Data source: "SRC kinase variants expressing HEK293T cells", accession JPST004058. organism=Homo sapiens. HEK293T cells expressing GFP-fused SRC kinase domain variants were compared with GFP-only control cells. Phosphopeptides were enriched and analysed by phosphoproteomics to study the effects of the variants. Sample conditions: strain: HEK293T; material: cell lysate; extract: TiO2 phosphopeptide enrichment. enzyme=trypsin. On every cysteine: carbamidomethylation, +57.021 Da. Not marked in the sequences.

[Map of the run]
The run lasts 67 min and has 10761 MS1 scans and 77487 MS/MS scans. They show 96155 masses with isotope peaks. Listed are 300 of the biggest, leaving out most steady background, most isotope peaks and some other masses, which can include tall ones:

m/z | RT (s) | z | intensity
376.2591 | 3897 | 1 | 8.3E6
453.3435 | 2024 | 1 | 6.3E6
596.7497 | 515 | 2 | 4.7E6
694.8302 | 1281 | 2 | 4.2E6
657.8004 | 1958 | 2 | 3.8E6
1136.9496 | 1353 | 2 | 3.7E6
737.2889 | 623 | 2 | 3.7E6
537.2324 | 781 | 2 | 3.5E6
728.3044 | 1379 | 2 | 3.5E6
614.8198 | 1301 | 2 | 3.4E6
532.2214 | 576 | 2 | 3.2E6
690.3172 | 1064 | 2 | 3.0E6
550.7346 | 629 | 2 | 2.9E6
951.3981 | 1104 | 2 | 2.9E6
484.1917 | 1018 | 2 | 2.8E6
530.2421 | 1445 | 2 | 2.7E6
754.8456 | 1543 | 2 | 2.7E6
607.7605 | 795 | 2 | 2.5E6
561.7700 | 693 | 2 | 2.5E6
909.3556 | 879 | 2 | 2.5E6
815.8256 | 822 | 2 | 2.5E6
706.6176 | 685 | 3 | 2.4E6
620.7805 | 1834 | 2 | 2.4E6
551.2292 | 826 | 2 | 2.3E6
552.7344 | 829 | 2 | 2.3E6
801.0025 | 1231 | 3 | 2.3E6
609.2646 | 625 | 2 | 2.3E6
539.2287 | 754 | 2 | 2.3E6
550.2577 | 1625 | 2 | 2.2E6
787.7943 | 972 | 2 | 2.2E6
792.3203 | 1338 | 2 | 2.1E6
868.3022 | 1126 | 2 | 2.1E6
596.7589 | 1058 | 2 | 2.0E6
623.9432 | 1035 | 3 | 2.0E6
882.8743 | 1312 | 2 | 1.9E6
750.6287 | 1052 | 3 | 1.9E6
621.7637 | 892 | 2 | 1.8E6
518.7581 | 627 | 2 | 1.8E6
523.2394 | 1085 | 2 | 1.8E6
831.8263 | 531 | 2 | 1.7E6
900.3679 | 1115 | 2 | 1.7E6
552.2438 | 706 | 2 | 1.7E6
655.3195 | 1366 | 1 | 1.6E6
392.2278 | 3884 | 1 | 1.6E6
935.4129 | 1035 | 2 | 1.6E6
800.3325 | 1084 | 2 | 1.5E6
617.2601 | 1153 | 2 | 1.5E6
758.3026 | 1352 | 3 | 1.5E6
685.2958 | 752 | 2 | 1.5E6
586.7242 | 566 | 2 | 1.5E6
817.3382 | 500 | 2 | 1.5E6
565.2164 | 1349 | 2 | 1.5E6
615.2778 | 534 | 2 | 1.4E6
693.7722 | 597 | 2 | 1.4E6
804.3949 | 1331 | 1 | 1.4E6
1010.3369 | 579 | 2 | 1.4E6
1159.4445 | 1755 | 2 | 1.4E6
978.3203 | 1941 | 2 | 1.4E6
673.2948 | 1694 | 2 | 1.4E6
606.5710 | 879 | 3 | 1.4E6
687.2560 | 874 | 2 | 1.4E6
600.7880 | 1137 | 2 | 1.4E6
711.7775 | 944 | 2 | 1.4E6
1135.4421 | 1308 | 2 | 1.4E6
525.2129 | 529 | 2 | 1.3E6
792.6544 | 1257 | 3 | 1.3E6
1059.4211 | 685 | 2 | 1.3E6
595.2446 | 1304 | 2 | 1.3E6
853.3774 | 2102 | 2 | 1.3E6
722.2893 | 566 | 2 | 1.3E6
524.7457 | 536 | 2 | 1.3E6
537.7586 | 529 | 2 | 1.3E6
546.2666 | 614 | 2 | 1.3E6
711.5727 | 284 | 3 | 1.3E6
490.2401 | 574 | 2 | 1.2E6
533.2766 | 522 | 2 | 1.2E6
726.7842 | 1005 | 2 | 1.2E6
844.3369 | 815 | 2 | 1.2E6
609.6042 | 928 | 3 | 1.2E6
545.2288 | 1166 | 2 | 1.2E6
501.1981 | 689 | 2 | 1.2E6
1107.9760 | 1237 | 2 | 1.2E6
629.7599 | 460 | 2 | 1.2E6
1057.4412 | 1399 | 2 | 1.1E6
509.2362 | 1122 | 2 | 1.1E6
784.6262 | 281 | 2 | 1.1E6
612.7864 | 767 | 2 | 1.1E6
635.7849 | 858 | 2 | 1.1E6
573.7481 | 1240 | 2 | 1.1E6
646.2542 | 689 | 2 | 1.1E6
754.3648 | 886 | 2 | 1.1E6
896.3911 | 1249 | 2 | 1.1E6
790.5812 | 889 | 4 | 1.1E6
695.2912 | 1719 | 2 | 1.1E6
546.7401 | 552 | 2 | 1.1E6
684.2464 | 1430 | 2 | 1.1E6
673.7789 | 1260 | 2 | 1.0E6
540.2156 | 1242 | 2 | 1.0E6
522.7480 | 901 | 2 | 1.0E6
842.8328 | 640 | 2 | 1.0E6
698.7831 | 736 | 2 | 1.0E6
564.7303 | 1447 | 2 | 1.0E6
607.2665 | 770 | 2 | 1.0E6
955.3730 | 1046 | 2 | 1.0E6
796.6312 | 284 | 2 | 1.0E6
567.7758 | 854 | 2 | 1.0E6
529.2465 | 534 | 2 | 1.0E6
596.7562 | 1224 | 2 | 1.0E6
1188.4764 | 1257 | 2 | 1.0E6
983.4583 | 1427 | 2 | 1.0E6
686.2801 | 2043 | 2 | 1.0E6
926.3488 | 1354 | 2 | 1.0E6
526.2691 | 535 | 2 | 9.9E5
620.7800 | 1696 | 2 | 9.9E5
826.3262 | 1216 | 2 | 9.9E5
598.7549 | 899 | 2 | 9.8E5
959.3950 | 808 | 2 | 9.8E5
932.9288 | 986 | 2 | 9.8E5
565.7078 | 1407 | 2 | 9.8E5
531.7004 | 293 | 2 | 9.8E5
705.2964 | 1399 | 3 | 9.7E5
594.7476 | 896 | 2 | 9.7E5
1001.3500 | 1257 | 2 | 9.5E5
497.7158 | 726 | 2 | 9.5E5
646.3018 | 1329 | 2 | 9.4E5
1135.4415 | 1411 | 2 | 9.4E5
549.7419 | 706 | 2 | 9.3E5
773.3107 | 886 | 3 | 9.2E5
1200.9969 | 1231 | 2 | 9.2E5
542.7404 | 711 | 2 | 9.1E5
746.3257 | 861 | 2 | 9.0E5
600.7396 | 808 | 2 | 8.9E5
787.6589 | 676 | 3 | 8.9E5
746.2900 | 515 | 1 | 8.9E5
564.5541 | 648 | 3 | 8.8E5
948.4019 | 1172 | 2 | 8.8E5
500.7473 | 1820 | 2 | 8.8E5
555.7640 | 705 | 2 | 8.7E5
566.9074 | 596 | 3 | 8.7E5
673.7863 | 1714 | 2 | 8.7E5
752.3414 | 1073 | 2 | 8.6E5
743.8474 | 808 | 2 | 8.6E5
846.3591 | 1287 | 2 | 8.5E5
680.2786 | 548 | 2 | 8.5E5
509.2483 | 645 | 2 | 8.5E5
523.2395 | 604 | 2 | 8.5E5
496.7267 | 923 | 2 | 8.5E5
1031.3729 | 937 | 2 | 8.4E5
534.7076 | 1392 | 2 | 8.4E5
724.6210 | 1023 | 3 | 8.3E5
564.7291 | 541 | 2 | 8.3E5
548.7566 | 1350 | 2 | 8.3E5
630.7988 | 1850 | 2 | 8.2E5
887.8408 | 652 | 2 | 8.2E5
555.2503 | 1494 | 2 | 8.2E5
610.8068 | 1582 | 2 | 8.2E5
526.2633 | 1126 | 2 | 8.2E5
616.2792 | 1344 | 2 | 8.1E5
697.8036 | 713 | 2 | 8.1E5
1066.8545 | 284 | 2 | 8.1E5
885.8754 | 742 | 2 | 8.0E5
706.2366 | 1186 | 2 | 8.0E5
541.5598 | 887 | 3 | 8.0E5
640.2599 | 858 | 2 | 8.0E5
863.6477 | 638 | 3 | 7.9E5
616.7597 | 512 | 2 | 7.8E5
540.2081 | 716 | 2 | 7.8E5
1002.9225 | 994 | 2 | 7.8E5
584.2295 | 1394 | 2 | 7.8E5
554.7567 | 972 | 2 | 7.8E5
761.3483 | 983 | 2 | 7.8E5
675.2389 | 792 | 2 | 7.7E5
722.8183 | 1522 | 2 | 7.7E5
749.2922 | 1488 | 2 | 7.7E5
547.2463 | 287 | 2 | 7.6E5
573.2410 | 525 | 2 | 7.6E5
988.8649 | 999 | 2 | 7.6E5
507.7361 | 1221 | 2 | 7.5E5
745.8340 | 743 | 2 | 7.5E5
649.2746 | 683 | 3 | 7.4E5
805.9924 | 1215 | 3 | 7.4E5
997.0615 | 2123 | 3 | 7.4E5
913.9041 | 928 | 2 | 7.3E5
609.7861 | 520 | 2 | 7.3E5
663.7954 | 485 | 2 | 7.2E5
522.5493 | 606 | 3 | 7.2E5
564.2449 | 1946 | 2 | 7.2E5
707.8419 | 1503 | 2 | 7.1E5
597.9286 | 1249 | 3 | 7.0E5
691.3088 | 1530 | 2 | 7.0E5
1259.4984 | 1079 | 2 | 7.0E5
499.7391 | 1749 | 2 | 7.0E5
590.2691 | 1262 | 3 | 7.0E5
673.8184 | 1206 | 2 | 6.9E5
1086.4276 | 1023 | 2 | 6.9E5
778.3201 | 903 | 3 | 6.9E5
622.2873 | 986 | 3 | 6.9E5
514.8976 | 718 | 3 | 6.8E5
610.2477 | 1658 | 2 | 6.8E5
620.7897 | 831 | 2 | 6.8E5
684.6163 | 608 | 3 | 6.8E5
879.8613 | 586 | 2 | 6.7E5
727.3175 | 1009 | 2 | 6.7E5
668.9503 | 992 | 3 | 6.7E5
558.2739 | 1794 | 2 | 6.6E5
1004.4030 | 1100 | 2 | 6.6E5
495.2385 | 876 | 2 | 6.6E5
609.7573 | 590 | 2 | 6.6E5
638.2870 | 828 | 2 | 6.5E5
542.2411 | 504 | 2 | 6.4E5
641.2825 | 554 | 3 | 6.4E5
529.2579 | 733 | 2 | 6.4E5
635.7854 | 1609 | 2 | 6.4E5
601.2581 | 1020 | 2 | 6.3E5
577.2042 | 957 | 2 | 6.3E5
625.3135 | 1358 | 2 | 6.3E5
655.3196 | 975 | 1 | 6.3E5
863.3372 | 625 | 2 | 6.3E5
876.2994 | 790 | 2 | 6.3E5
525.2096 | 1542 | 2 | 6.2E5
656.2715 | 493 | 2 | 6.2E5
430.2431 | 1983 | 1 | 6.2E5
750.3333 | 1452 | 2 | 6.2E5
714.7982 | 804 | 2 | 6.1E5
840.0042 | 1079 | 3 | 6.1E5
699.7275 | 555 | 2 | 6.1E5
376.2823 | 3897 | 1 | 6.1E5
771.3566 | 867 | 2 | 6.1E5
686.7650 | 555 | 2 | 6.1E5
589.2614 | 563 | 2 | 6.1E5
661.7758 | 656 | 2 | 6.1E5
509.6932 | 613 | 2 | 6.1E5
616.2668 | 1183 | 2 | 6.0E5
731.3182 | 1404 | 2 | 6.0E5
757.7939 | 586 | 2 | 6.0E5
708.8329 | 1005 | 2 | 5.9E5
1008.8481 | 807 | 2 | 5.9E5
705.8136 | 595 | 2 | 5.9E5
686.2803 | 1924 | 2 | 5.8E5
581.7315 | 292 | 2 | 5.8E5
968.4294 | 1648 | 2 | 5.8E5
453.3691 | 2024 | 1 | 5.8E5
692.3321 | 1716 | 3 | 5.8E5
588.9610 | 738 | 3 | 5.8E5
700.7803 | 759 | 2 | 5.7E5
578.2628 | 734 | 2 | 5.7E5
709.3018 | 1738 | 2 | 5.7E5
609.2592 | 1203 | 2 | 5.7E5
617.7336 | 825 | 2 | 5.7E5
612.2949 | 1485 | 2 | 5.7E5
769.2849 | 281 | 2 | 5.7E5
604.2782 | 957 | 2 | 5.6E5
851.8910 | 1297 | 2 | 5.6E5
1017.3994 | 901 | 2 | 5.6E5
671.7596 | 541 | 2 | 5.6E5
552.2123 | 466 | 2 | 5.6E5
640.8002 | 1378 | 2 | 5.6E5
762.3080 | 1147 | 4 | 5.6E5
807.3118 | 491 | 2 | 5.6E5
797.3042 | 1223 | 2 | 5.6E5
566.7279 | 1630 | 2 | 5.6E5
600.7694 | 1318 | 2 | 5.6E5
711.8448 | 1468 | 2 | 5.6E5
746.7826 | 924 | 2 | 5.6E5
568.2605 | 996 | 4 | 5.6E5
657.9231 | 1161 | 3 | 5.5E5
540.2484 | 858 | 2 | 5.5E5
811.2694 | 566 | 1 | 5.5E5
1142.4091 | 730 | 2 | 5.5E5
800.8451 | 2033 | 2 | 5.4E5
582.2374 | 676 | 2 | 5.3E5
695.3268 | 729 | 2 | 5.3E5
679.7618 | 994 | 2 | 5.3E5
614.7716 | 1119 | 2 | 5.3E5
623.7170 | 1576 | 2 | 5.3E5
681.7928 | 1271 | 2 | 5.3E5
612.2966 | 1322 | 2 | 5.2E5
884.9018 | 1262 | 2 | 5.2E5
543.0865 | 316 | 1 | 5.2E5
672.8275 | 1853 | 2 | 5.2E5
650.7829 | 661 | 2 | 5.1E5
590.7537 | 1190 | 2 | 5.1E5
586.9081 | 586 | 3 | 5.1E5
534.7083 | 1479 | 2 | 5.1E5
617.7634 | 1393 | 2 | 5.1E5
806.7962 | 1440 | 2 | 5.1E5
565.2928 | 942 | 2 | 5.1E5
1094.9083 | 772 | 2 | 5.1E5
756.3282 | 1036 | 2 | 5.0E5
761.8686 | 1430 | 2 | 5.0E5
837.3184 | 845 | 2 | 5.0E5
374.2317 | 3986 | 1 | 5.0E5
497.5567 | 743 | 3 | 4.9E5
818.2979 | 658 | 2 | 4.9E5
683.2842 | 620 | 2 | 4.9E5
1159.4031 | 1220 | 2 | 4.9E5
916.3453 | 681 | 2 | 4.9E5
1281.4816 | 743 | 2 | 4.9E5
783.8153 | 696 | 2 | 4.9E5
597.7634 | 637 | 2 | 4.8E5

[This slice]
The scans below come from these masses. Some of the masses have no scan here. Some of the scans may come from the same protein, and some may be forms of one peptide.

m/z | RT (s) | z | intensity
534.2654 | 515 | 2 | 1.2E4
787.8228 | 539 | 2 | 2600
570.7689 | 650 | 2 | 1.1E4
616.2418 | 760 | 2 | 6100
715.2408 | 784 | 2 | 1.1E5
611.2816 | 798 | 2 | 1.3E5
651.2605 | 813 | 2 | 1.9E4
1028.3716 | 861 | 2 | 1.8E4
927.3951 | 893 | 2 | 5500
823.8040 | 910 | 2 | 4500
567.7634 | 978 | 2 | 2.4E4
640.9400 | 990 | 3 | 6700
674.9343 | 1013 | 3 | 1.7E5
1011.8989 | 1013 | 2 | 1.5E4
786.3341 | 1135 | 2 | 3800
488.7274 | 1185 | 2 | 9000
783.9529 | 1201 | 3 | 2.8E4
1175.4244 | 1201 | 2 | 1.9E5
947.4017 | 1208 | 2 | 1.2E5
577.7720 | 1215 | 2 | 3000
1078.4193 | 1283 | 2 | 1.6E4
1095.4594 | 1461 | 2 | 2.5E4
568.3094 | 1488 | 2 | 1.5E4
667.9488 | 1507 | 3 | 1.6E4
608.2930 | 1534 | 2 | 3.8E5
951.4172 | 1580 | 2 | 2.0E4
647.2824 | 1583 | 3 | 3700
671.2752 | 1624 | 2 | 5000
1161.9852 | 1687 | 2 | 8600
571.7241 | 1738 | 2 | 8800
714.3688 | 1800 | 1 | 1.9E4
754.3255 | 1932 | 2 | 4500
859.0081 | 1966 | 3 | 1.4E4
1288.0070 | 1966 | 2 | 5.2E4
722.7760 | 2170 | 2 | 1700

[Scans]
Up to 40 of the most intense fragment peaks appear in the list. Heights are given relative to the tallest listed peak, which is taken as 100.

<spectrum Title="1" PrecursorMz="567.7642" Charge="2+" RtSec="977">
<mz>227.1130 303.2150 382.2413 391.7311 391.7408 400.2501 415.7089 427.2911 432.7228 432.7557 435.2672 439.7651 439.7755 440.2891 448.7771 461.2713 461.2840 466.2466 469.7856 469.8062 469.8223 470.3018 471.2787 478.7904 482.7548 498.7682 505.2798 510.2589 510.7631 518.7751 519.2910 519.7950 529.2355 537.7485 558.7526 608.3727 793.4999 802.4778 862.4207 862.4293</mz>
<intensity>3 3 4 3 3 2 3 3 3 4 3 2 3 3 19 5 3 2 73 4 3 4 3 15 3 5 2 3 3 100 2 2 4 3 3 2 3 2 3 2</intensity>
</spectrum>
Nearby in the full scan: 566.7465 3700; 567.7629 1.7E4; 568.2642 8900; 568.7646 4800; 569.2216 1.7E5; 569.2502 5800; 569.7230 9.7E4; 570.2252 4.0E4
Proposed peptide: S(+79.97)RSIS(+79.97)LRR
Assignment confidence: outside chance, 30%
Next best: SRS(+79.97)IS(+79.97)LRR [outside chance, 25%]; S(+79.97)RS(+79.97)ISLRR [outside chance, 20%]
Assignments (top candidate):
  435.2672 y7-98^2
  518.7751 precursor-98^2
  558.7526 precursor-18^2
  862.4293 b7-98

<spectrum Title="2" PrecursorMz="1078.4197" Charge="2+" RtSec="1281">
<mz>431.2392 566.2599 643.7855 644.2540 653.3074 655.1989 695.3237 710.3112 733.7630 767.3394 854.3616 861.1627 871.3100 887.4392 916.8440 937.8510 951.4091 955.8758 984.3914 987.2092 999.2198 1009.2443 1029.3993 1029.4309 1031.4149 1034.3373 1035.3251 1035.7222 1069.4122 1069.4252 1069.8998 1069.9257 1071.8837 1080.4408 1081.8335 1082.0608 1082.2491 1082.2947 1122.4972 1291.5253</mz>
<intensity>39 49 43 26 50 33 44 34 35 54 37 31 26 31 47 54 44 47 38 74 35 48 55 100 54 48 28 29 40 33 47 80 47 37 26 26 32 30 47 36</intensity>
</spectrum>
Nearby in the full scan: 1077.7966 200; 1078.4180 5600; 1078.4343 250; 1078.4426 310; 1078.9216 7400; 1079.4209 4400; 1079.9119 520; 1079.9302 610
Proposed peptide: MGGPY(+79.97)GGGNYGPGGSGGSGGYGGR
Assignment confidence: uncertain, 60%
Next best: MGGPYGGGNY(+79.97)GPGGSGGSGGYGGR [outside chance, 30%]
Assignments (top candidate):
  566.2599 y6
  653.3074 y7
  710.3112 y8
  767.3394 y9
  854.3616 y10
  951.4091 y12-17
  955.8758 y21^2
  984.3914 y22^2
  1029.4309 precursor-98^2
  1034.3373 b10
  1069.4122 precursor-18^2
  1069.8998 precursor-17^2
  1122.4972 y14

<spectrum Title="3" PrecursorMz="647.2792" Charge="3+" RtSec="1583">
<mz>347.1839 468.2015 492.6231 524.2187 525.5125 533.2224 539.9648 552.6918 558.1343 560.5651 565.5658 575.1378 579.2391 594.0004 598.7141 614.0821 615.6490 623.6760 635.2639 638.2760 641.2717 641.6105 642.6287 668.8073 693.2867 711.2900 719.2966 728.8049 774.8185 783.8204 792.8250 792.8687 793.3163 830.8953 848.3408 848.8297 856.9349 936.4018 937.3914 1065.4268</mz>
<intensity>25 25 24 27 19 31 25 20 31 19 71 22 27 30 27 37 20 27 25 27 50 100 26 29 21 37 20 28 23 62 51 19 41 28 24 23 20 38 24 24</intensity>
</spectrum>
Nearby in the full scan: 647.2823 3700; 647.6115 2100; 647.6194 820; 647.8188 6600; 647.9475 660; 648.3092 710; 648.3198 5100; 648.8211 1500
Proposed peptide: QVQEENFEY(+79.97)QDFKR
Assignment confidence: probable, 90%
Assignments:
  347.1839 y5^2
  468.2015 b4-17
  524.2187 y7-18^2
  533.2224 y7^2
  641.2717 precursor-18^3
  641.6105 precursor-17^3
  711.2900 b6-17
  719.2966 y10-18^2
  783.8204 y11-18^2
  792.8250 y11^2
  848.3408 y12-17^2
  936.4018 y6
  1065.4268 y7

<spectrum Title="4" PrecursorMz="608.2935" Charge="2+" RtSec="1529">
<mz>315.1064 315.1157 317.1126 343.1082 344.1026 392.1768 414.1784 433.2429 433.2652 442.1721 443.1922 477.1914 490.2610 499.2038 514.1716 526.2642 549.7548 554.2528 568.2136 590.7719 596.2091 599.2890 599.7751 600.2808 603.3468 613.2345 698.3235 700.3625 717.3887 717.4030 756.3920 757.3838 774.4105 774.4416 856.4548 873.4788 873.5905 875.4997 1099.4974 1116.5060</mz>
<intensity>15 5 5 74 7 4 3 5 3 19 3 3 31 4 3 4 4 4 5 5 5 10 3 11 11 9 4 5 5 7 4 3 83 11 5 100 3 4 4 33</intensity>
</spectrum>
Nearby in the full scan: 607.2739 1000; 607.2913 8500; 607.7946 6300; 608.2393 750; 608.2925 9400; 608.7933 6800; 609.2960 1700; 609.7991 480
Proposed peptide: VY(+79.97)VGNLGTGAGK
Assignment confidence: secure, 99%
Assignments:
  315.1064 a2
  343.1082 b2
  414.1784 a3
  433.2429 y5
  442.1721 b3
  490.2610 y6
  514.1716 internal Y(+79.97)VGN
  549.7548 y11-18^2
  596.2091 b5-17
  599.2890 precursor-18^2
  599.7751 precursor-17^2
  603.3468 y7
  613.2345 b5
  700.3625 y8-17
  717.3887 y8
  756.3920 y9-18
  757.3838 y9-17
  774.4105 y9
  856.4548 y10-17
  873.4788 y10
  1099.4974 y11-17
  1116.5060 y11

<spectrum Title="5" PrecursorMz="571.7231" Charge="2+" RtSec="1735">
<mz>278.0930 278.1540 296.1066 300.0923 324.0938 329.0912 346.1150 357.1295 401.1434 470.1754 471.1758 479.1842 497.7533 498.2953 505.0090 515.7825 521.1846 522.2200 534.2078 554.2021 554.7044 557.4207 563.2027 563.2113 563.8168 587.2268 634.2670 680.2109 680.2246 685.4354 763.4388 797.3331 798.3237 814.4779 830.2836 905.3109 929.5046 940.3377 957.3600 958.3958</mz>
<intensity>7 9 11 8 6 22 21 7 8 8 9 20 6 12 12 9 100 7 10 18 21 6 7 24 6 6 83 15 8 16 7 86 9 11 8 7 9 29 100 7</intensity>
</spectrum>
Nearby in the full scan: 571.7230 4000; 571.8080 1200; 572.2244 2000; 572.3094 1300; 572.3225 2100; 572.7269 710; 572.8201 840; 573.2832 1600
Proposed peptide: GQCYLY(+79.97)MK
Assignment confidence: secure, 99%
Assignments:
  278.1540 y2
  329.0912 b3-17
  346.1150 b3
  479.1842 y6^2
  521.1846 y3
  563.2113 precursor-17^2
  634.2670 y4
  680.2109 internal CYLY(+79.97)
  797.3331 y5
  940.3377 y6-17
  957.3600 y6

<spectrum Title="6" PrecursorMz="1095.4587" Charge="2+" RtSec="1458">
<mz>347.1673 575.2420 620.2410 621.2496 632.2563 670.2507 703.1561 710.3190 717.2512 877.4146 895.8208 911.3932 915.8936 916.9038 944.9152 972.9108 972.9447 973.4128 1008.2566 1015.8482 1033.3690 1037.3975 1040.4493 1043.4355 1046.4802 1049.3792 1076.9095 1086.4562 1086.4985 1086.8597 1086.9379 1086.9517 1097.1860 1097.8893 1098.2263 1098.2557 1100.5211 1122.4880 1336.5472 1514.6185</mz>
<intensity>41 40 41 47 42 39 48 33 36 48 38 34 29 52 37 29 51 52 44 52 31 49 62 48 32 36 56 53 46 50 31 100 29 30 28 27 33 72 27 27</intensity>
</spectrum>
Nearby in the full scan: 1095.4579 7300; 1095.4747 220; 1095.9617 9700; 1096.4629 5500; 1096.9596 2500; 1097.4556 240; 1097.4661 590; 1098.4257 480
Proposed peptide: NMGGPYGGGNYGPGGSGGSGGYGGR
Assignment confidence: probable, 90%
Assignments:
  620.2410 b6
  710.3190 y8
  911.3932 y11
  915.8936 y21^2
  972.9108 y23^2
  973.4128 y23^2 M+1
  1086.4562 precursor-18^2
  1086.9379 precursor-17^2
  1122.4880 y14

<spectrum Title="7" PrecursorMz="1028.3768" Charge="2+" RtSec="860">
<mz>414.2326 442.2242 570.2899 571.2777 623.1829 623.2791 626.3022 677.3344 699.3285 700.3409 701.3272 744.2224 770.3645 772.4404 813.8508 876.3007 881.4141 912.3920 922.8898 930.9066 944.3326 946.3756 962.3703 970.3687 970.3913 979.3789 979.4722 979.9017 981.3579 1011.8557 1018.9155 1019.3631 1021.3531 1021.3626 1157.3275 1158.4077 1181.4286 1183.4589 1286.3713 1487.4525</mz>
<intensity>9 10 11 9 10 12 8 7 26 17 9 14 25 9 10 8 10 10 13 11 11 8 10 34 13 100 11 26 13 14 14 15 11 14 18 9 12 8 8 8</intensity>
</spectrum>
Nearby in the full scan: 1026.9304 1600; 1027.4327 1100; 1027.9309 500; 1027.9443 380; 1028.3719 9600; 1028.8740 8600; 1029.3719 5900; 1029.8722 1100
Proposed peptide: ALEQQEAES(+79.97)DSS(+79.97)DTEEK
Assignment confidence: outside chance, 30%
Next best: ALEQQEAES(+79.97)DS(+79.97)SDTEEK [outside chance, 20%]; ALEQQEAES(+79.97)DSSDT(+79.97)EEK [outside chance, 15%]; ALEQQEAESDS(+79.97)S(+79.97)DTEEK [outside chance, 15%]
Assignments (top candidate):
  414.2326 a4
  442.2242 b4
  570.2899 b5
  699.3285 b6
  770.3645 b7
  979.3789 precursor-98^2
  1019.3631 precursor-18^2
  1157.3275 y9
  1181.4286 b10
  1286.3713 y10

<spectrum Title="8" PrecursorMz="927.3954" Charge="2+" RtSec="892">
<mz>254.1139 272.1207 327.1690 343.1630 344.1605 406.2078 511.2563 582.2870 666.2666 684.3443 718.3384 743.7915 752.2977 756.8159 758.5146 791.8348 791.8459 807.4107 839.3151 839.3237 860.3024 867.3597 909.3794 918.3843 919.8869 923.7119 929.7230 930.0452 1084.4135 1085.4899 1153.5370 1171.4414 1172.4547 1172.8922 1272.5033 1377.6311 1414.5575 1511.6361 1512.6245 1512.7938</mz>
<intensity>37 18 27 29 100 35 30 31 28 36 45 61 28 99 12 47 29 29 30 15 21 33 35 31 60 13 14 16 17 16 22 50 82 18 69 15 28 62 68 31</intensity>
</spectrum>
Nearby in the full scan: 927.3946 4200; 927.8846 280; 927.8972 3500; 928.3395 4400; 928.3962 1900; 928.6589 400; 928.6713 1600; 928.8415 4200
Proposed peptide: SPSAPAATSSASSSTSSY(+79.97)K
Assignment confidence: secure, 99%
Assignments:
  254.1139 b3-18
  272.1207 b3
  327.1690 internal SAPA
  343.1630 b4
  511.2563 b6
  582.2870 b7
  752.2977 y6
  791.8348 y16^2
  839.3151 y7
  918.3843 precursor-18^2
  1084.4135 y10
  1171.4414 y11
  1272.5033 y12
  1377.6311 b16
  1414.5575 y14
  1511.6361 y15

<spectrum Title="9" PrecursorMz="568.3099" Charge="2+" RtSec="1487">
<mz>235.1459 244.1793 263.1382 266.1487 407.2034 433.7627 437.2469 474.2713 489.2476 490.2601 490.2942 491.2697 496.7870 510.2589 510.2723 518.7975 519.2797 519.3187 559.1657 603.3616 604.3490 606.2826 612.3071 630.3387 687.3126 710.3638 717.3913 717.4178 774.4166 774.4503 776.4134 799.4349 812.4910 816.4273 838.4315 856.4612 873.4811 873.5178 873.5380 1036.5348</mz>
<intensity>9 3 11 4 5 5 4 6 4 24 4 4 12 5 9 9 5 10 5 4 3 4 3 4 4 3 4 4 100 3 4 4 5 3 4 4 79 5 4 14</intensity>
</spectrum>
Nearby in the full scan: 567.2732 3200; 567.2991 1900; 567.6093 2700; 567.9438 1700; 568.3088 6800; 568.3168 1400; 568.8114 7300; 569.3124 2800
Against scan 4, this peptide measures about 79.97 Da lighter. Recurring here: scan 4's y6, y8, y9 and y10. Shifted by that mass: that scan's b2 to 263.1382, y11 to 1036.5348.
Proposed peptide: VYVGNLGTGAGK
Assignment confidence: probable, 90%
Assignments:
  235.1459 a2
  263.1382 b2
  437.2469 y10^2
  490.2601 y6
  510.2589 y11-17^2
  717.3913 y8
  774.4166 y9
  856.4612 y10-17
  873.4811 y10
  1036.5348 y11

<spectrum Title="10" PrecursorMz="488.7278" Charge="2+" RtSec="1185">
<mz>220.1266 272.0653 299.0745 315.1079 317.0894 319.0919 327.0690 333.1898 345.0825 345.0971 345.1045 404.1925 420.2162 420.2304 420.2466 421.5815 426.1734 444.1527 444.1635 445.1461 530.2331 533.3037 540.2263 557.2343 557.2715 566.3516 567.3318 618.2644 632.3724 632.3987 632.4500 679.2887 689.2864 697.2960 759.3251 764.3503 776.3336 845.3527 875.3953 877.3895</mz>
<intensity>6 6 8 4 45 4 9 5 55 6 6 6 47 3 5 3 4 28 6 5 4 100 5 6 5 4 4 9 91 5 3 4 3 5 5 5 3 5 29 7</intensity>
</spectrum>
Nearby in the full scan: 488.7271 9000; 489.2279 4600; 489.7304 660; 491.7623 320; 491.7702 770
Proposed peptide: TY(+79.97)VISASR
Assignment confidence: secure, 99%
Assignments:
  317.0894 a2
  327.0690 b2-18
  333.1898 y3
  345.0825 b2
  420.2162 y4
  444.1527 b3
  533.3037 y5
  557.2343 b4
  632.3724 y6
  697.2960 b6-18
  875.3953 y7

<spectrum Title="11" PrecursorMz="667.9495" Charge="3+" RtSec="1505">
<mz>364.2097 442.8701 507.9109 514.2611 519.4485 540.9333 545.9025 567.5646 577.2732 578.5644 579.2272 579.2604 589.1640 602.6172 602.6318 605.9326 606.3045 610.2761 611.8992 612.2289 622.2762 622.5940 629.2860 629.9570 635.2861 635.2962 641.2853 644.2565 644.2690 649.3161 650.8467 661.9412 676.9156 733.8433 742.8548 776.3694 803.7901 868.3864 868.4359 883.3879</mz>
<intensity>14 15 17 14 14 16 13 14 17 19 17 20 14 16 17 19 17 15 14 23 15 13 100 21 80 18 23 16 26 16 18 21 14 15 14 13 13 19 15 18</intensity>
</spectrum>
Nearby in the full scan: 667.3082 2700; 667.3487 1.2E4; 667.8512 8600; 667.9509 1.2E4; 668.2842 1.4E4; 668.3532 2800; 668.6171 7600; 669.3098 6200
Proposed peptide: APS(+79.97)DSS(+79.97)LGTPSDGRPELR
Assignment confidence: outside chance, 10%
Next best: APS(+79.97)DSSLGT(+79.97)PSDGRPELR [outside chance, 10%]; APS(+79.97)DS(+79.97)SLGTPSDGRPELR [outside chance, 5%]; APS(+79.97)DSSLGTPS(+79.97)DGRPELR [outside chance, 5%]
Assignments (top candidate):
  364.2097 y6^2
  635.2861 precursor-98^3
  644.2690 y17^3
  661.9412 precursor-18^3
  776.3694 y14^2
  868.3864 y16-98^2

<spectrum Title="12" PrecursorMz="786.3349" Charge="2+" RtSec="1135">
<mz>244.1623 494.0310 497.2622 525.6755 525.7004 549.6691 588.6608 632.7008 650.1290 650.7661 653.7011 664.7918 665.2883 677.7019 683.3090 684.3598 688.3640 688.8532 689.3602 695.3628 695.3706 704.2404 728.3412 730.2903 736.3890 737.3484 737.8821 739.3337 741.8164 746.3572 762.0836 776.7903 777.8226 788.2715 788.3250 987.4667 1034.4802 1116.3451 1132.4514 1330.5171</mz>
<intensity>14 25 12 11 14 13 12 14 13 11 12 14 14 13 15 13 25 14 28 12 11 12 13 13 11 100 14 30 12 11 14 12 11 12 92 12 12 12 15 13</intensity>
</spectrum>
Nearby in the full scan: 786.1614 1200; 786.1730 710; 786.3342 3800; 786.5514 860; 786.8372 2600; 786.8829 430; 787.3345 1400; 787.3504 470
Proposed peptide: HRNSS(+79.97)S(+79.97)ESAIVPK
Assignment confidence: outside chance, 15%
Next best: HRNS(+79.97)S(+79.97)SESAIVPK [outside chance, 10%]; HRNS(+79.97)SS(+79.97)ESAIVPK [outside chance, 10%]; HRNSSS(+79.97)ES(+79.97)AIVPK [outside chance, 10%]
Assignments (top candidate):
  244.1623 y2
  549.6691 b9-18^2
  737.3484 precursor-98^2
  777.8226 precursor-17^2
  1116.3451 b9

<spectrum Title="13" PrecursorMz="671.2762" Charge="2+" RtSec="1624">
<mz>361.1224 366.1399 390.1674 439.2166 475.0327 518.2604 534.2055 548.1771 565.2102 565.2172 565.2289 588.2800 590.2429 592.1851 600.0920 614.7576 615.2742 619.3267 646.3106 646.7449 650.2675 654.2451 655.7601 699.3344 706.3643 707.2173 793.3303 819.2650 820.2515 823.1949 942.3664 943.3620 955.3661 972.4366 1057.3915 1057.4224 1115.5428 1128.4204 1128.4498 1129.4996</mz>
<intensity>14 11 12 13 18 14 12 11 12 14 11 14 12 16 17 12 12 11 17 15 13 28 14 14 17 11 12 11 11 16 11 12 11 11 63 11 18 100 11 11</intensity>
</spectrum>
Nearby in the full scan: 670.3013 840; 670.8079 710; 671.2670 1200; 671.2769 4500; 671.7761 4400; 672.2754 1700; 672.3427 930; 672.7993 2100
Proposed peptide: NVADY(+79.97)YPEYK
Assignment confidence: secure, 98%
Assignments:
  390.1674 internal YPE
  439.2166 y3
  518.2604 y4-18
  699.3344 y5
  942.3664 y6
  943.3620 y6 M+1
  1057.3915 y7
  1128.4204 y8

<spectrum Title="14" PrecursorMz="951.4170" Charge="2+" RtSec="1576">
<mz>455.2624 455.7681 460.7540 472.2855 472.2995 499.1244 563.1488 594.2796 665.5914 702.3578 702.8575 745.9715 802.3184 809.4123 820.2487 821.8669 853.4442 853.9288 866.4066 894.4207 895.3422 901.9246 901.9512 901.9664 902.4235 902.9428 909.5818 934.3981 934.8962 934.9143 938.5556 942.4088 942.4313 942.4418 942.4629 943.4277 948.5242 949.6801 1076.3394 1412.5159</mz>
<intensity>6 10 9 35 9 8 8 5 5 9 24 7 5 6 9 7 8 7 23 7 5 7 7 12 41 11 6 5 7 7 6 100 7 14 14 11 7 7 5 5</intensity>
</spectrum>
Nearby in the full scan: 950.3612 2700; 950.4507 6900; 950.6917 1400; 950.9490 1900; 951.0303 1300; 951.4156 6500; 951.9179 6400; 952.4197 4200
Proposed peptide: EMGT(+79.97)PLADT(+79.97)PTRPVTR
Assignment confidence: favoured, 70%
Next best: EMGT(+79.97)PLADTPT(+79.97)RPVTR [outside chance, 20%]
Assignments (top candidate):
  455.2624 y4-17
  472.2855 y4
  499.1244 b4
  702.3578 y12^2
  895.3422 b8
  902.4235 precursor-98^2
  942.4088 precursor-18^2
  1076.3394 b9
  1412.5159 b12-18

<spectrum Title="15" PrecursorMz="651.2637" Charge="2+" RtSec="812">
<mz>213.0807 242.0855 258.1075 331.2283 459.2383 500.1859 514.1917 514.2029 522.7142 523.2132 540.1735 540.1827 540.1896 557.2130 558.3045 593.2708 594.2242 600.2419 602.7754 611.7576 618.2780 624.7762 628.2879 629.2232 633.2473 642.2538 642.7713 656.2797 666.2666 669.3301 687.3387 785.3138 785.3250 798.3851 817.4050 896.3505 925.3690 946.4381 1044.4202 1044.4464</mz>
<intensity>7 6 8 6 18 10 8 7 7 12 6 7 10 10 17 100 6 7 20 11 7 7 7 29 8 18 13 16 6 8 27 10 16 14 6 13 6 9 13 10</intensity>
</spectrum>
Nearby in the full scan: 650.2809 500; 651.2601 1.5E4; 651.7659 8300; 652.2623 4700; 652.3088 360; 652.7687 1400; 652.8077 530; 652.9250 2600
Proposed peptide: QEMQEVQSS(+79.97)R
Assignment confidence: uncertain, 55%
Next best: QEMQEVQS(+79.97)SR [outside chance, 35%]
Assignments (top candidate):
  258.1075 b2
  459.2383 y4-98
  500.1859 b4-17
  514.2029 y8-17^2
  522.7142 y8^2
  540.1827 y4-17
  557.2130 y4
  558.3045 y5-98
  629.2232 b5-17
  642.2538 precursor-18^2
  656.2797 y5
  687.3387 y6-98
  785.3138 y6
  896.3505 y7-17
  946.4381 y8-98
  1044.4202 y8

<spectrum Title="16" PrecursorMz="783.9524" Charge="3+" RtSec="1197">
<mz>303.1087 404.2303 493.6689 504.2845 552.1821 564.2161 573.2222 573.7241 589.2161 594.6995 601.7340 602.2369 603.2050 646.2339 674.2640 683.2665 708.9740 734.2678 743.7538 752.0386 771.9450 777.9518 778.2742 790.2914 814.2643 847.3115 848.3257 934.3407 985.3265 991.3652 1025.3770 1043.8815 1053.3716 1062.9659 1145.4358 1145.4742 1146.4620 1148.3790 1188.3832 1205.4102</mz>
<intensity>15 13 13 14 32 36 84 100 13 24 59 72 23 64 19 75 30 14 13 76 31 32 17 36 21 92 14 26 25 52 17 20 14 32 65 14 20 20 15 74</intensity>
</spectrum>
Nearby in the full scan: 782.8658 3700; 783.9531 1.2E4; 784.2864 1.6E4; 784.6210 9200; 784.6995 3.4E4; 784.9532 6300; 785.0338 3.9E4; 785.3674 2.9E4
Proposed peptide: NMGGPY(+79.97)GGGNYGPGGSGGSGGY(+79.97)GGR
Assignment confidence: probable, 90%
Assignments:
  303.1087 b3
  564.2161 y13-18^2
  573.2222 y13^2
  573.7241 y13^2 M+1
  589.2161 y5
  601.7340 y14^2
  602.2369 y14^2 M+1
  646.2339 y6
  674.2640 y15-18^2
  683.2665 y15^2
  777.9518 precursor-18^3
  778.2742 precursor-17^3
  790.2914 y8
  814.2643 b8
  847.3115 y9
  934.3407 y10
  985.3265 b10
  991.3652 y11
  1043.8815 y23-18^2
  1145.4358 y13
  1148.3790 b11
  1188.3832 b12-17
  1205.4102 b12

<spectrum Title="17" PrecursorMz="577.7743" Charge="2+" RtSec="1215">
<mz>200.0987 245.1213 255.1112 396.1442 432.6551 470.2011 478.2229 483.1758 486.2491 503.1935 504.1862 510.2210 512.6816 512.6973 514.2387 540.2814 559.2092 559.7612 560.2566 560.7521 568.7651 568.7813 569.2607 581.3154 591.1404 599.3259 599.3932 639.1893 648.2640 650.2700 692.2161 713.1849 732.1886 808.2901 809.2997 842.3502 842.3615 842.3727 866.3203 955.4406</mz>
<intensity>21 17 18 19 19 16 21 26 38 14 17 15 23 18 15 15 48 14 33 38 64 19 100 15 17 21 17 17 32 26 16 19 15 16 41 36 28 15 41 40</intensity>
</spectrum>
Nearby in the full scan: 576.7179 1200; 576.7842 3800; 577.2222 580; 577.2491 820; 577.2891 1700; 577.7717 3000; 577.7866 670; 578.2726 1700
Proposed peptide: QALY(+79.97)LSHSR
Assignment confidence: secure, 99%
Assignments:
  245.1213 y2-17
  478.2229 y7^2
  568.7651 precursor-18^2
  569.2607 precursor-17^2
  581.3154 y5-18
  599.3259 y5
  842.3502 y6
  955.4406 y7

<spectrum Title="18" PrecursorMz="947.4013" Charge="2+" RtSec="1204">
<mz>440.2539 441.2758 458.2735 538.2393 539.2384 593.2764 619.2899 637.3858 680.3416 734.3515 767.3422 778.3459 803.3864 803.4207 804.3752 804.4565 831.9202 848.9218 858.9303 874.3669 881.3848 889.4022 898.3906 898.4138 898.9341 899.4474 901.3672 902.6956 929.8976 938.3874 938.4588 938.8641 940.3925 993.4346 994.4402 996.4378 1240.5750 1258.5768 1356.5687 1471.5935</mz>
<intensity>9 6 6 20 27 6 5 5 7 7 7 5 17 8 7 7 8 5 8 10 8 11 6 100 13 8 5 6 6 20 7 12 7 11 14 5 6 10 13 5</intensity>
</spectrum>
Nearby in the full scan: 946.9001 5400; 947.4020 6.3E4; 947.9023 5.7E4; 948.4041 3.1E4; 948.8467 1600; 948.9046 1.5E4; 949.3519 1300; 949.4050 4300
Proposed peptide: SRLT(+79.97)PVS(+79.97)PESSSTEEK
Assignment confidence: uncertain, 55%
Next best: S(+79.97)RLTPVS(+79.97)PESSSTEEK [outside chance, 35%]
Assignments (top candidate):
  440.2539 b4-98
  538.2393 b4
  593.2764 y5
  734.3515 b6
  767.3422 y7
  803.3864 b7-98
  898.4138 precursor-98^2
  901.3672 b7
  938.3874 precursor-18^2
  993.4346 y9
  994.4402 y9 M+1
  1258.5768 y12-98
  1356.5687 y12
  1471.5935 b13-18

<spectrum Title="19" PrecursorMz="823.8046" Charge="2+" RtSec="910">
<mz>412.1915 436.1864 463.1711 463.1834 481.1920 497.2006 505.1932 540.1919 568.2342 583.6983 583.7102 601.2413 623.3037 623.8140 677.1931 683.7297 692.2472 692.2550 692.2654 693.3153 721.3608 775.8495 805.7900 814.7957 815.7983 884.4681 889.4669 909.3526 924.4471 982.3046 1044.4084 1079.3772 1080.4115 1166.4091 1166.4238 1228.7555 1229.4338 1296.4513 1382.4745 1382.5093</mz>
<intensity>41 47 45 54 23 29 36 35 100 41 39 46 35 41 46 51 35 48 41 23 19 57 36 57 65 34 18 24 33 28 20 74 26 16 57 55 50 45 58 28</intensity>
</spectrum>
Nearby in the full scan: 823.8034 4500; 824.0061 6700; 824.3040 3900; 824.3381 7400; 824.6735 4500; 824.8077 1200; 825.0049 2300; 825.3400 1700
Proposed peptide: TYSESPY(+79.97)DTDCTK
Assignment confidence: probable, 90%
Assignments:
  463.1834 b4-18
  481.1920 b4
  540.1919 y8^2
  568.2342 b5
  583.7102 y9^2
  814.7957 precursor-18^2
  982.3046 y7
  1079.3772 y8
  1166.4091 y9
  1382.4745 y11

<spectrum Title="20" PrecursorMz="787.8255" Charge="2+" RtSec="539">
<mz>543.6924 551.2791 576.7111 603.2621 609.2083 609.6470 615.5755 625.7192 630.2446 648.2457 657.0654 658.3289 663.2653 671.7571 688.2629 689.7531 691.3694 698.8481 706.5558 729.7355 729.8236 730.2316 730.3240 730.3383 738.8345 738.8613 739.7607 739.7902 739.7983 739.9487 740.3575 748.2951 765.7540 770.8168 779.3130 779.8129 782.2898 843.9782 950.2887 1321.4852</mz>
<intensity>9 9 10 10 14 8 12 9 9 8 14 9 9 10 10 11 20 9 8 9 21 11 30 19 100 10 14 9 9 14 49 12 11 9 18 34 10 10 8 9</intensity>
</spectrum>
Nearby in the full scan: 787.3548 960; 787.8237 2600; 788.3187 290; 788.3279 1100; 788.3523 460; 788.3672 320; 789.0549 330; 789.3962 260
Proposed peptide: RPSAS(+79.97)S(+79.97)PNNNTAAK
Assignment confidence: outside chance, 30%
Next best: RPS(+79.97)ASS(+79.97)PNNNTAAK [outside chance, 15%]
Assignments (top candidate):
  609.2083 y11-17^2
  648.2457 b6-98
  738.8345 precursor-98^2
  779.3130 precursor-17^2
  1321.4852 y12

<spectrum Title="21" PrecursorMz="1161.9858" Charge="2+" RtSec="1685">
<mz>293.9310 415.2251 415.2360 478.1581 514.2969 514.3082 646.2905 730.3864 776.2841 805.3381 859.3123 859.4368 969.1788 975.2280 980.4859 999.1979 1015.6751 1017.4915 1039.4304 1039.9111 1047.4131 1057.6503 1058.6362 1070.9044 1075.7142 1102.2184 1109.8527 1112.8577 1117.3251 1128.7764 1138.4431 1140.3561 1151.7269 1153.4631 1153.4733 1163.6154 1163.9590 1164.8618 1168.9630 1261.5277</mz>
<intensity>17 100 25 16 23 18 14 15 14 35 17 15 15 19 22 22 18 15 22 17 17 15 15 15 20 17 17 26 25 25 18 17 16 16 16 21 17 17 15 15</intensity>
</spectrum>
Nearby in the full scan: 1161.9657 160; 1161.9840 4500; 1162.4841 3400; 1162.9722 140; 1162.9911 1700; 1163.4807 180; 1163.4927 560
Proposed peptide: EDASAEDSCAEAAASGAADGATAPK
Assignment confidence: uncertain, 60%
Assignments:
  730.3864 y8
  1153.4733 precursor-17^2

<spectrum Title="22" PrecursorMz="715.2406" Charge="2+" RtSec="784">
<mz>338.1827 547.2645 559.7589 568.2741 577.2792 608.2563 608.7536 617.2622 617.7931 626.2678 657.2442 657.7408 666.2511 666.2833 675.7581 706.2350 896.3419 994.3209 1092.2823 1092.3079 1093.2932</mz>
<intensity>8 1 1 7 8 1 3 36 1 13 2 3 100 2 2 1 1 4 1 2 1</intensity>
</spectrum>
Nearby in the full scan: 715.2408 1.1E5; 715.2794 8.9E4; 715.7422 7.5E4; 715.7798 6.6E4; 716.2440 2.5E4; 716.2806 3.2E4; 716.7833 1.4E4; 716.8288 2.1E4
Proposed peptide: no peptide assigned

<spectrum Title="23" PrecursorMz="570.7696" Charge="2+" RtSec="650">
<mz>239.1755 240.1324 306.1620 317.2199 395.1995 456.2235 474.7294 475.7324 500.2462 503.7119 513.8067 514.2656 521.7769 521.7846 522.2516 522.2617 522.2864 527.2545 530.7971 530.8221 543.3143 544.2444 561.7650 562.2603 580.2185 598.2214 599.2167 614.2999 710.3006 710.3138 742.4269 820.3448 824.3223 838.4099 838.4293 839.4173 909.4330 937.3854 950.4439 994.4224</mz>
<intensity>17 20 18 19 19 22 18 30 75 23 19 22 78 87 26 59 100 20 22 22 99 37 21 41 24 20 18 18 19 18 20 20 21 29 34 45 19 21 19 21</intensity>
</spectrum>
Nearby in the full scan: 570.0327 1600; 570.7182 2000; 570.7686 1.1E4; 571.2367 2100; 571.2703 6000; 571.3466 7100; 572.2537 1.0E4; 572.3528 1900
Proposed peptide: SSQKS(+79.97)PELGK
Assignment confidence: secure, 99%
Assignments:
  317.2199 y3
  474.7294 y8-18^2
  500.2462 b5-98
  521.7769 precursor-98^2
  527.2545 y9^2
  543.3143 y5
  561.7650 precursor-18^2
  562.2603 precursor-17^2
  580.2185 b5-18
  598.2214 b5
  710.3138 y6
  824.3223 b7
  838.4099 y7
  839.4173 b8-98
  994.4224 b9

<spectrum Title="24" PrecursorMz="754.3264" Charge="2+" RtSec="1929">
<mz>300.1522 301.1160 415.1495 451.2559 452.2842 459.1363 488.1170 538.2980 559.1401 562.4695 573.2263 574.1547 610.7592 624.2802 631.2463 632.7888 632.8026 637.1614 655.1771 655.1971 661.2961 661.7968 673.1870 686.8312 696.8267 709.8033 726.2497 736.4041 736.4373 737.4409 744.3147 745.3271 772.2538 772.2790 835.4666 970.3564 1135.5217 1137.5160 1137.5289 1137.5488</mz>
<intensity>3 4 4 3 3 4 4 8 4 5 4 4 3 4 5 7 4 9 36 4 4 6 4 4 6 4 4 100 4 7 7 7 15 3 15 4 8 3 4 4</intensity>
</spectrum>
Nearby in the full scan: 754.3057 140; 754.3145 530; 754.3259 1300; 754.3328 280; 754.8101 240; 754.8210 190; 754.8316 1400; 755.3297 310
Proposed peptide: EGGEGY(+79.97)VPTSYLR
Assignment confidence: secure, 99%
Assignments:
  301.1160 internal GGEG
  538.2980 y4
  632.7888 y10^2
  655.1771 b6-18
  661.2961 y11^2
  661.7968 y11^2 M+1
  673.1870 b6
  736.4041 y6
  745.3271 precursor-18^2
  772.2538 b7
  835.4666 y7
  970.3564 b9
  1135.5217 y9

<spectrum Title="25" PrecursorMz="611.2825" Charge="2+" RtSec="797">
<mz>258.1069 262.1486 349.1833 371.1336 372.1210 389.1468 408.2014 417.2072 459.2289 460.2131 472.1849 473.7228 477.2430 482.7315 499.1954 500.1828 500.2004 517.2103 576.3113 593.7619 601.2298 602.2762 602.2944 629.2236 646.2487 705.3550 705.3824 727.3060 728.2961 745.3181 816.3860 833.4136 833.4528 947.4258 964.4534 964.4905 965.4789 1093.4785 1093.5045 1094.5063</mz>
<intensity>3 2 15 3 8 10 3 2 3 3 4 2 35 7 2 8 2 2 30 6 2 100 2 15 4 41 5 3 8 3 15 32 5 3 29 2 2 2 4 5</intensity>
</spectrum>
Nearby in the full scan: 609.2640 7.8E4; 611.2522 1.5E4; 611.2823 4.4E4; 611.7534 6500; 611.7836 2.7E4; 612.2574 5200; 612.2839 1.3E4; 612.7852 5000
Proposed peptide: QEMQEVQSSR
Assignment confidence: secure, 99%
Assignments:
  258.1069 b2
  262.1486 y2
  349.1833 y3
  371.1336 b3-18
  372.1210 b3-17
  389.1468 b3
  408.2014 y7-18^2
  417.2072 y7^2
  459.2289 y4-18
  460.2131 y4-17
  473.7228 y8-18^2
  477.2430 y4
  482.7315 y8^2
  499.1954 b4-18
  500.1828 b4-17
  517.2103 b4
  576.3113 y5
  602.2762 precursor-18^2
  629.2236 b5-17
  646.2487 b5
  705.3550 y6
  727.3060 b6-18
  728.2961 b6-17
  745.3181 b6
  816.3860 y7-17
  833.4136 y7
  947.4258 y8-17
  964.4534 y8
  1093.5045 y9
  1094.5063 y9 M+1

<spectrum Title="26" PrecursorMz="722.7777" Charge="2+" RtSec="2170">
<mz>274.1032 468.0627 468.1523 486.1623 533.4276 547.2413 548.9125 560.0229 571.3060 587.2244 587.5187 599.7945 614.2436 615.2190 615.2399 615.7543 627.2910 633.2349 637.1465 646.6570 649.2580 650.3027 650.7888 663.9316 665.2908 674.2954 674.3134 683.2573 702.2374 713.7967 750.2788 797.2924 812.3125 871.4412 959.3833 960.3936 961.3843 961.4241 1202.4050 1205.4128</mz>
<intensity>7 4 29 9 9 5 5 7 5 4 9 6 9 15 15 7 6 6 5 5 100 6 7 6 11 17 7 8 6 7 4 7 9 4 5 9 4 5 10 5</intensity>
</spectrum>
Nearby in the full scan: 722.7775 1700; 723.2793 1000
Proposed peptide: ELY(+79.97)FYPGCCR
Assignment confidence: probable, 90%
Assignments:
  468.1523 b3-18
  486.1623 b3
  615.2190 b4-18
  633.2349 b4
  649.2580 y5
  812.3125 y6
  959.3833 y7
  1202.4050 y8

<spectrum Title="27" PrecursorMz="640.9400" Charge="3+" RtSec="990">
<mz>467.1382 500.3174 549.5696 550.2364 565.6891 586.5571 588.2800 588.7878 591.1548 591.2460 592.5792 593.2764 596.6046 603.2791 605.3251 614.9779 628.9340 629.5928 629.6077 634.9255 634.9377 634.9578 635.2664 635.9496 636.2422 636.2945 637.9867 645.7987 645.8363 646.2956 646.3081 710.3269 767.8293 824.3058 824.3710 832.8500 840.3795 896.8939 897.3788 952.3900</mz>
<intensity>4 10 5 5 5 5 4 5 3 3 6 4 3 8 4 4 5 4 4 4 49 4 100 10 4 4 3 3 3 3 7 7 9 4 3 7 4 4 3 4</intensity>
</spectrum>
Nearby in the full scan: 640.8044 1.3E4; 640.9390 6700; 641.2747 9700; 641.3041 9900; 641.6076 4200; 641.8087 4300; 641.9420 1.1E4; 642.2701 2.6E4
Proposed peptide: QEEDEDY(+79.97)REFPQKK
Assignment confidence: probable, 90%
Assignments:
  500.3174 y4
  588.2800 y8^2
  634.9377 precursor-18^3
  635.2664 precursor-17^3
  645.7987 y9^2
  646.2956 y9^2 M+1
  710.3269 y10^2
  767.8293 y11^2

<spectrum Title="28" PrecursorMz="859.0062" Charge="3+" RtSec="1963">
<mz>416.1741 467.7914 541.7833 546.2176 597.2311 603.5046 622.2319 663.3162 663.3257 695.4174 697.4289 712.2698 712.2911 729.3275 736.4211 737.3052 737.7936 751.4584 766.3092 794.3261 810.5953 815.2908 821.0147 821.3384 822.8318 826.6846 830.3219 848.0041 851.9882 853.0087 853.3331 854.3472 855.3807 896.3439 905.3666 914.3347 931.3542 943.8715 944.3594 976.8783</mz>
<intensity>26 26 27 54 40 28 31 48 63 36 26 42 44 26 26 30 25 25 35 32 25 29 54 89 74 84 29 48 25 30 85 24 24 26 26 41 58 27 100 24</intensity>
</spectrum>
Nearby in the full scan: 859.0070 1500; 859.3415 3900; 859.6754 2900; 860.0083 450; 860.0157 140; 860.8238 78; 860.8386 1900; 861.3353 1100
Proposed peptide: GFGDGYNGYGGGPGGGNFGGS(+79.97)PGYGGGR
Assignment confidence: probable, 85%
Assignments:
  546.2176 y11^2
  597.2311 b6
  663.3162 y7
  737.3052 y16^2
  794.3261 y18^2
  822.8318 y19^2
  830.3219 y8
  853.0087 precursor-18^3
  853.3331 precursor-17^3
  855.3807 y20-98^2
  914.3347 b9-17
  931.3542 b9
  944.3594 y10

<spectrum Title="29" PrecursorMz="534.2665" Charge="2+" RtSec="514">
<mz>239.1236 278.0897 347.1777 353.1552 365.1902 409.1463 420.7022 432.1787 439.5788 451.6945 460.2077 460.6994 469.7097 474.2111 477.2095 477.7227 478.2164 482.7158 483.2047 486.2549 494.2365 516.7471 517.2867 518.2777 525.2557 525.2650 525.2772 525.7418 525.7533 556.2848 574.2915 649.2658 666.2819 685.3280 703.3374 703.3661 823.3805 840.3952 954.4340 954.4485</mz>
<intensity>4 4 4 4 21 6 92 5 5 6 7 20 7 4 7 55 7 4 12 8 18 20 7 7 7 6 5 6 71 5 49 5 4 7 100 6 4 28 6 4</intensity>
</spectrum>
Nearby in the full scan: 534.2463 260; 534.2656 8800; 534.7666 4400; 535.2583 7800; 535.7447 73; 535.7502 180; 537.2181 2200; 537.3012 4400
Proposed peptide: INHEGEVNR
Assignment confidence: secure, 99%
Assignments:
  347.1777 b3-18
  365.1902 b3
  420.7022 y7^2
  477.2095 b4-17
  477.7227 y8^2
  494.2365 b4
  525.2557 precursor-18^2
  525.7533 precursor-17^2
  556.2848 y5-18
  574.2915 y5
  685.3280 y6-18
  703.3374 y6
  823.3805 y7-17
  840.3952 y7
  954.4340 y8

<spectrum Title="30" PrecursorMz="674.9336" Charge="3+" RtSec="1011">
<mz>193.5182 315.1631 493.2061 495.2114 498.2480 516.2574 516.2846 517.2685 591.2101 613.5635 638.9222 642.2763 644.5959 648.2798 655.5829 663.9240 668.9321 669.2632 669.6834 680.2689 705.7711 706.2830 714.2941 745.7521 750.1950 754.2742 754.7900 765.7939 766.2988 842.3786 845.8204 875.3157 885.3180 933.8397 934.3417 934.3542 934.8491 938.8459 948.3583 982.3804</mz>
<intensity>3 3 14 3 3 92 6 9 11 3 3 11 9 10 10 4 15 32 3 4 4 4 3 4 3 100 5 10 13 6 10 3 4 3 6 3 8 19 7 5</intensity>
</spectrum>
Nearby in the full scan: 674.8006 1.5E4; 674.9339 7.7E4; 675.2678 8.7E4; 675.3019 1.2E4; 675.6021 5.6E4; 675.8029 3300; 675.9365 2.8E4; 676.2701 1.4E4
Proposed peptide: RPFDPNDRCY(+79.97)ECGEK
Assignment confidence: secure, 99%
Assignments:
  315.1631 y3-18
  493.2061 y4
  498.2480 b4-18
  516.2574 b4
  591.2101 y8^2
  642.2763 precursor-98^3
  668.9321 precursor-18^3
  669.2632 precursor-17^3
  745.7521 y11-17^2
  754.2742 y11^2
  765.7939 b11^2
  766.2988 b11^2 M+1
  842.3786 b7
  845.8204 b12^2
  885.3180 y13^2
  933.8397 y14^2
  934.3417 y14^2 M+1
  934.8491 y14^2 M+2
  938.8459 b14^2

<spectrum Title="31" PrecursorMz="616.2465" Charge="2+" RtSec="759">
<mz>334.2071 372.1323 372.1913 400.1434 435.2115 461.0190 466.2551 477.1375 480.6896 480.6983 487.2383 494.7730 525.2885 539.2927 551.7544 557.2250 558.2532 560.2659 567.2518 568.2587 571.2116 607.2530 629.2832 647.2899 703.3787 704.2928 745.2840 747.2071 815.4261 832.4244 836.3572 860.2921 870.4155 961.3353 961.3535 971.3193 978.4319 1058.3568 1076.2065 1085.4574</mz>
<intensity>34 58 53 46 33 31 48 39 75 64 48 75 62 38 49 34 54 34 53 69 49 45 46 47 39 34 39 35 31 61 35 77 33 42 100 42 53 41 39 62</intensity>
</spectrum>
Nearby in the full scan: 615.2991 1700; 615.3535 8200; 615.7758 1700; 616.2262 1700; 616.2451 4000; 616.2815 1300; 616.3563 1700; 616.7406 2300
Proposed peptide: GVNTDSGS(+79.97)VCR
Assignment confidence: favoured, 75%
Next best: GVNTDS(+79.97)GSVCR [outside chance, 15%]
Assignments (top candidate):
  372.1913 b4
  557.2250 b6-17
  560.2659 y5-98
  567.2518 precursor-98^2
  647.2899 y6-98
  745.2840 y6
  860.2921 y7
  961.3535 y8
  1058.3568 y9-17

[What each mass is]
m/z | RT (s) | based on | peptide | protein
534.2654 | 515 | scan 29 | INHEGEVNR | RBBP7 (or a close relative)
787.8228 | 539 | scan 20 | RPSAS(+79.97)S(+79.97)PNNNTAAK (only a guess) | PHF2, if the peptide is right
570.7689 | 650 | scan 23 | SSQKS(+79.97)PELGK | ZNF629
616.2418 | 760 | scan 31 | GVNTDSGS(+79.97)VCR (site uncertain) | PEPD
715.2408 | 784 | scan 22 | unknown | -
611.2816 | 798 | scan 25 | QEMQEVQSSR | HNRNPA2B1
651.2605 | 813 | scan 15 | QEMQEVQSS(+79.97)R (site uncertain) | HNRNPA2B1
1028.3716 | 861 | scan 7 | ALEQQEAES(+79.97)DSS(+79.97)DTEEK (only a guess) | MAK16, if the peptide is right
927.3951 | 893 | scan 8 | SPSAPAATSSASSSTSSY(+79.97)K | LRRC41
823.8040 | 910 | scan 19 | TYSESPY(+79.97)DTDCTK | CCDC186
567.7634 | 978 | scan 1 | S(+79.97)RSIS(+79.97)LRR (only a guess) | SRSF7, if the peptide is right
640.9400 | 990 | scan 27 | QEEDEDY(+79.97)REFPQKK | ZNF512
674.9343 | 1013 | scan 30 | RPFDPNDRCY(+79.97)ECGEK | SRSF7
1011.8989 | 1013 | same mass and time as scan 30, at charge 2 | RPFDPNDRCY(+79.97)ECGEK | SRSF7
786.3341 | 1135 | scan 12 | HRNSS(+79.97)S(+79.97)ESAIVPK (only a guess) | VPS13D, if the peptide is right
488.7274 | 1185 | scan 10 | TY(+79.97)VISASR | KIF14
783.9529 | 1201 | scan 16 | NMGGPY(+79.97)GGGNYGPGGSGGSGGY(+79.97)GGR | HNRNPA2B1
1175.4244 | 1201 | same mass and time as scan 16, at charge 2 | NMGGPY(+79.97)GGGNYGPGGSGGSGGY(+79.97)GGR | HNRNPA2B1
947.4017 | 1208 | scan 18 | SRLT(+79.97)PVS(+79.97)PESSSTEEK (site uncertain) | SQSTM1
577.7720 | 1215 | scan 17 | QALY(+79.97)LSHSR | BORA
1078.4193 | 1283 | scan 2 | MGGPY(+79.97)GGGNYGPGGSGGSGGYGGR (site uncertain) | HNRNPA2B1
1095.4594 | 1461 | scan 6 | NMGGPYGGGNYGPGGSGGSGGYGGR | HNRNPA2B1
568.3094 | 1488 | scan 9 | VYVGNLGTGAGK | SRSF7
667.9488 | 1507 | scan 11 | APS(+79.97)DSS(+79.97)LGTPSDGRPELR (only a guess) | TRIP10, if the peptide is right
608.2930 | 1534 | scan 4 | VY(+79.97)VGNLGTGAGK | SRSF7
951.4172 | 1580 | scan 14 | EMGT(+79.97)PLADT(+79.97)PTRPVTR (site uncertain) | DPYSL5
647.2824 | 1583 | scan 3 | QVQEENFEY(+79.97)QDFKR | KIF14
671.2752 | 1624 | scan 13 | NVADY(+79.97)YPEYK | ATP6V0D1
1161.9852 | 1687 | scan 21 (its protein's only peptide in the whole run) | EDASAEDSCAEAAASGAADGATAPK (uncertain) | IQSEC3, if the peptide is right (rests on one peptide)
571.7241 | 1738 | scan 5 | GQCYLY(+79.97)MK | MAK16
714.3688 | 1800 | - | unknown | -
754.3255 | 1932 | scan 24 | EGGEGY(+79.97)VPTSYLR | TRIP10
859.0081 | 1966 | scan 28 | GFGDGYNGYGGGPGGGNFGGS(+79.97)PGYGGGR | HNRNPA2B1
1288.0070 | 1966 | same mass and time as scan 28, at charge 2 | GFGDGYNGYGGGPGGGNFGGS(+79.97)PGYGGGR | HNRNPA2B1
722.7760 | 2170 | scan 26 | ELY(+79.97)FYPGCCR | DMWD

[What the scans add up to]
- Scans 2, 6, 15, 16, 25 and 28: 4 peptides of Heterogeneous nuclear ribonucleoproteins A2/B1 (HNRNPA2B1, P22626). These scans cover residues 191-200, 239-266 and 326-350 of its 353 residues.
- Scans 3 and 10: 2 peptides of Kinesin-like protein KIF14 (KIF14, Q15058). These scans cover residues 66-73 and 1482-1495 of its 1648 residues.
- Scans 4, 9 and 30: 2 peptides of Serine/arginine-rich splicing factor 7 (SRSF7, Q16629). These scans cover residues 13-24 and 98-112 of its 238 residues. Scan 1 may belong here too.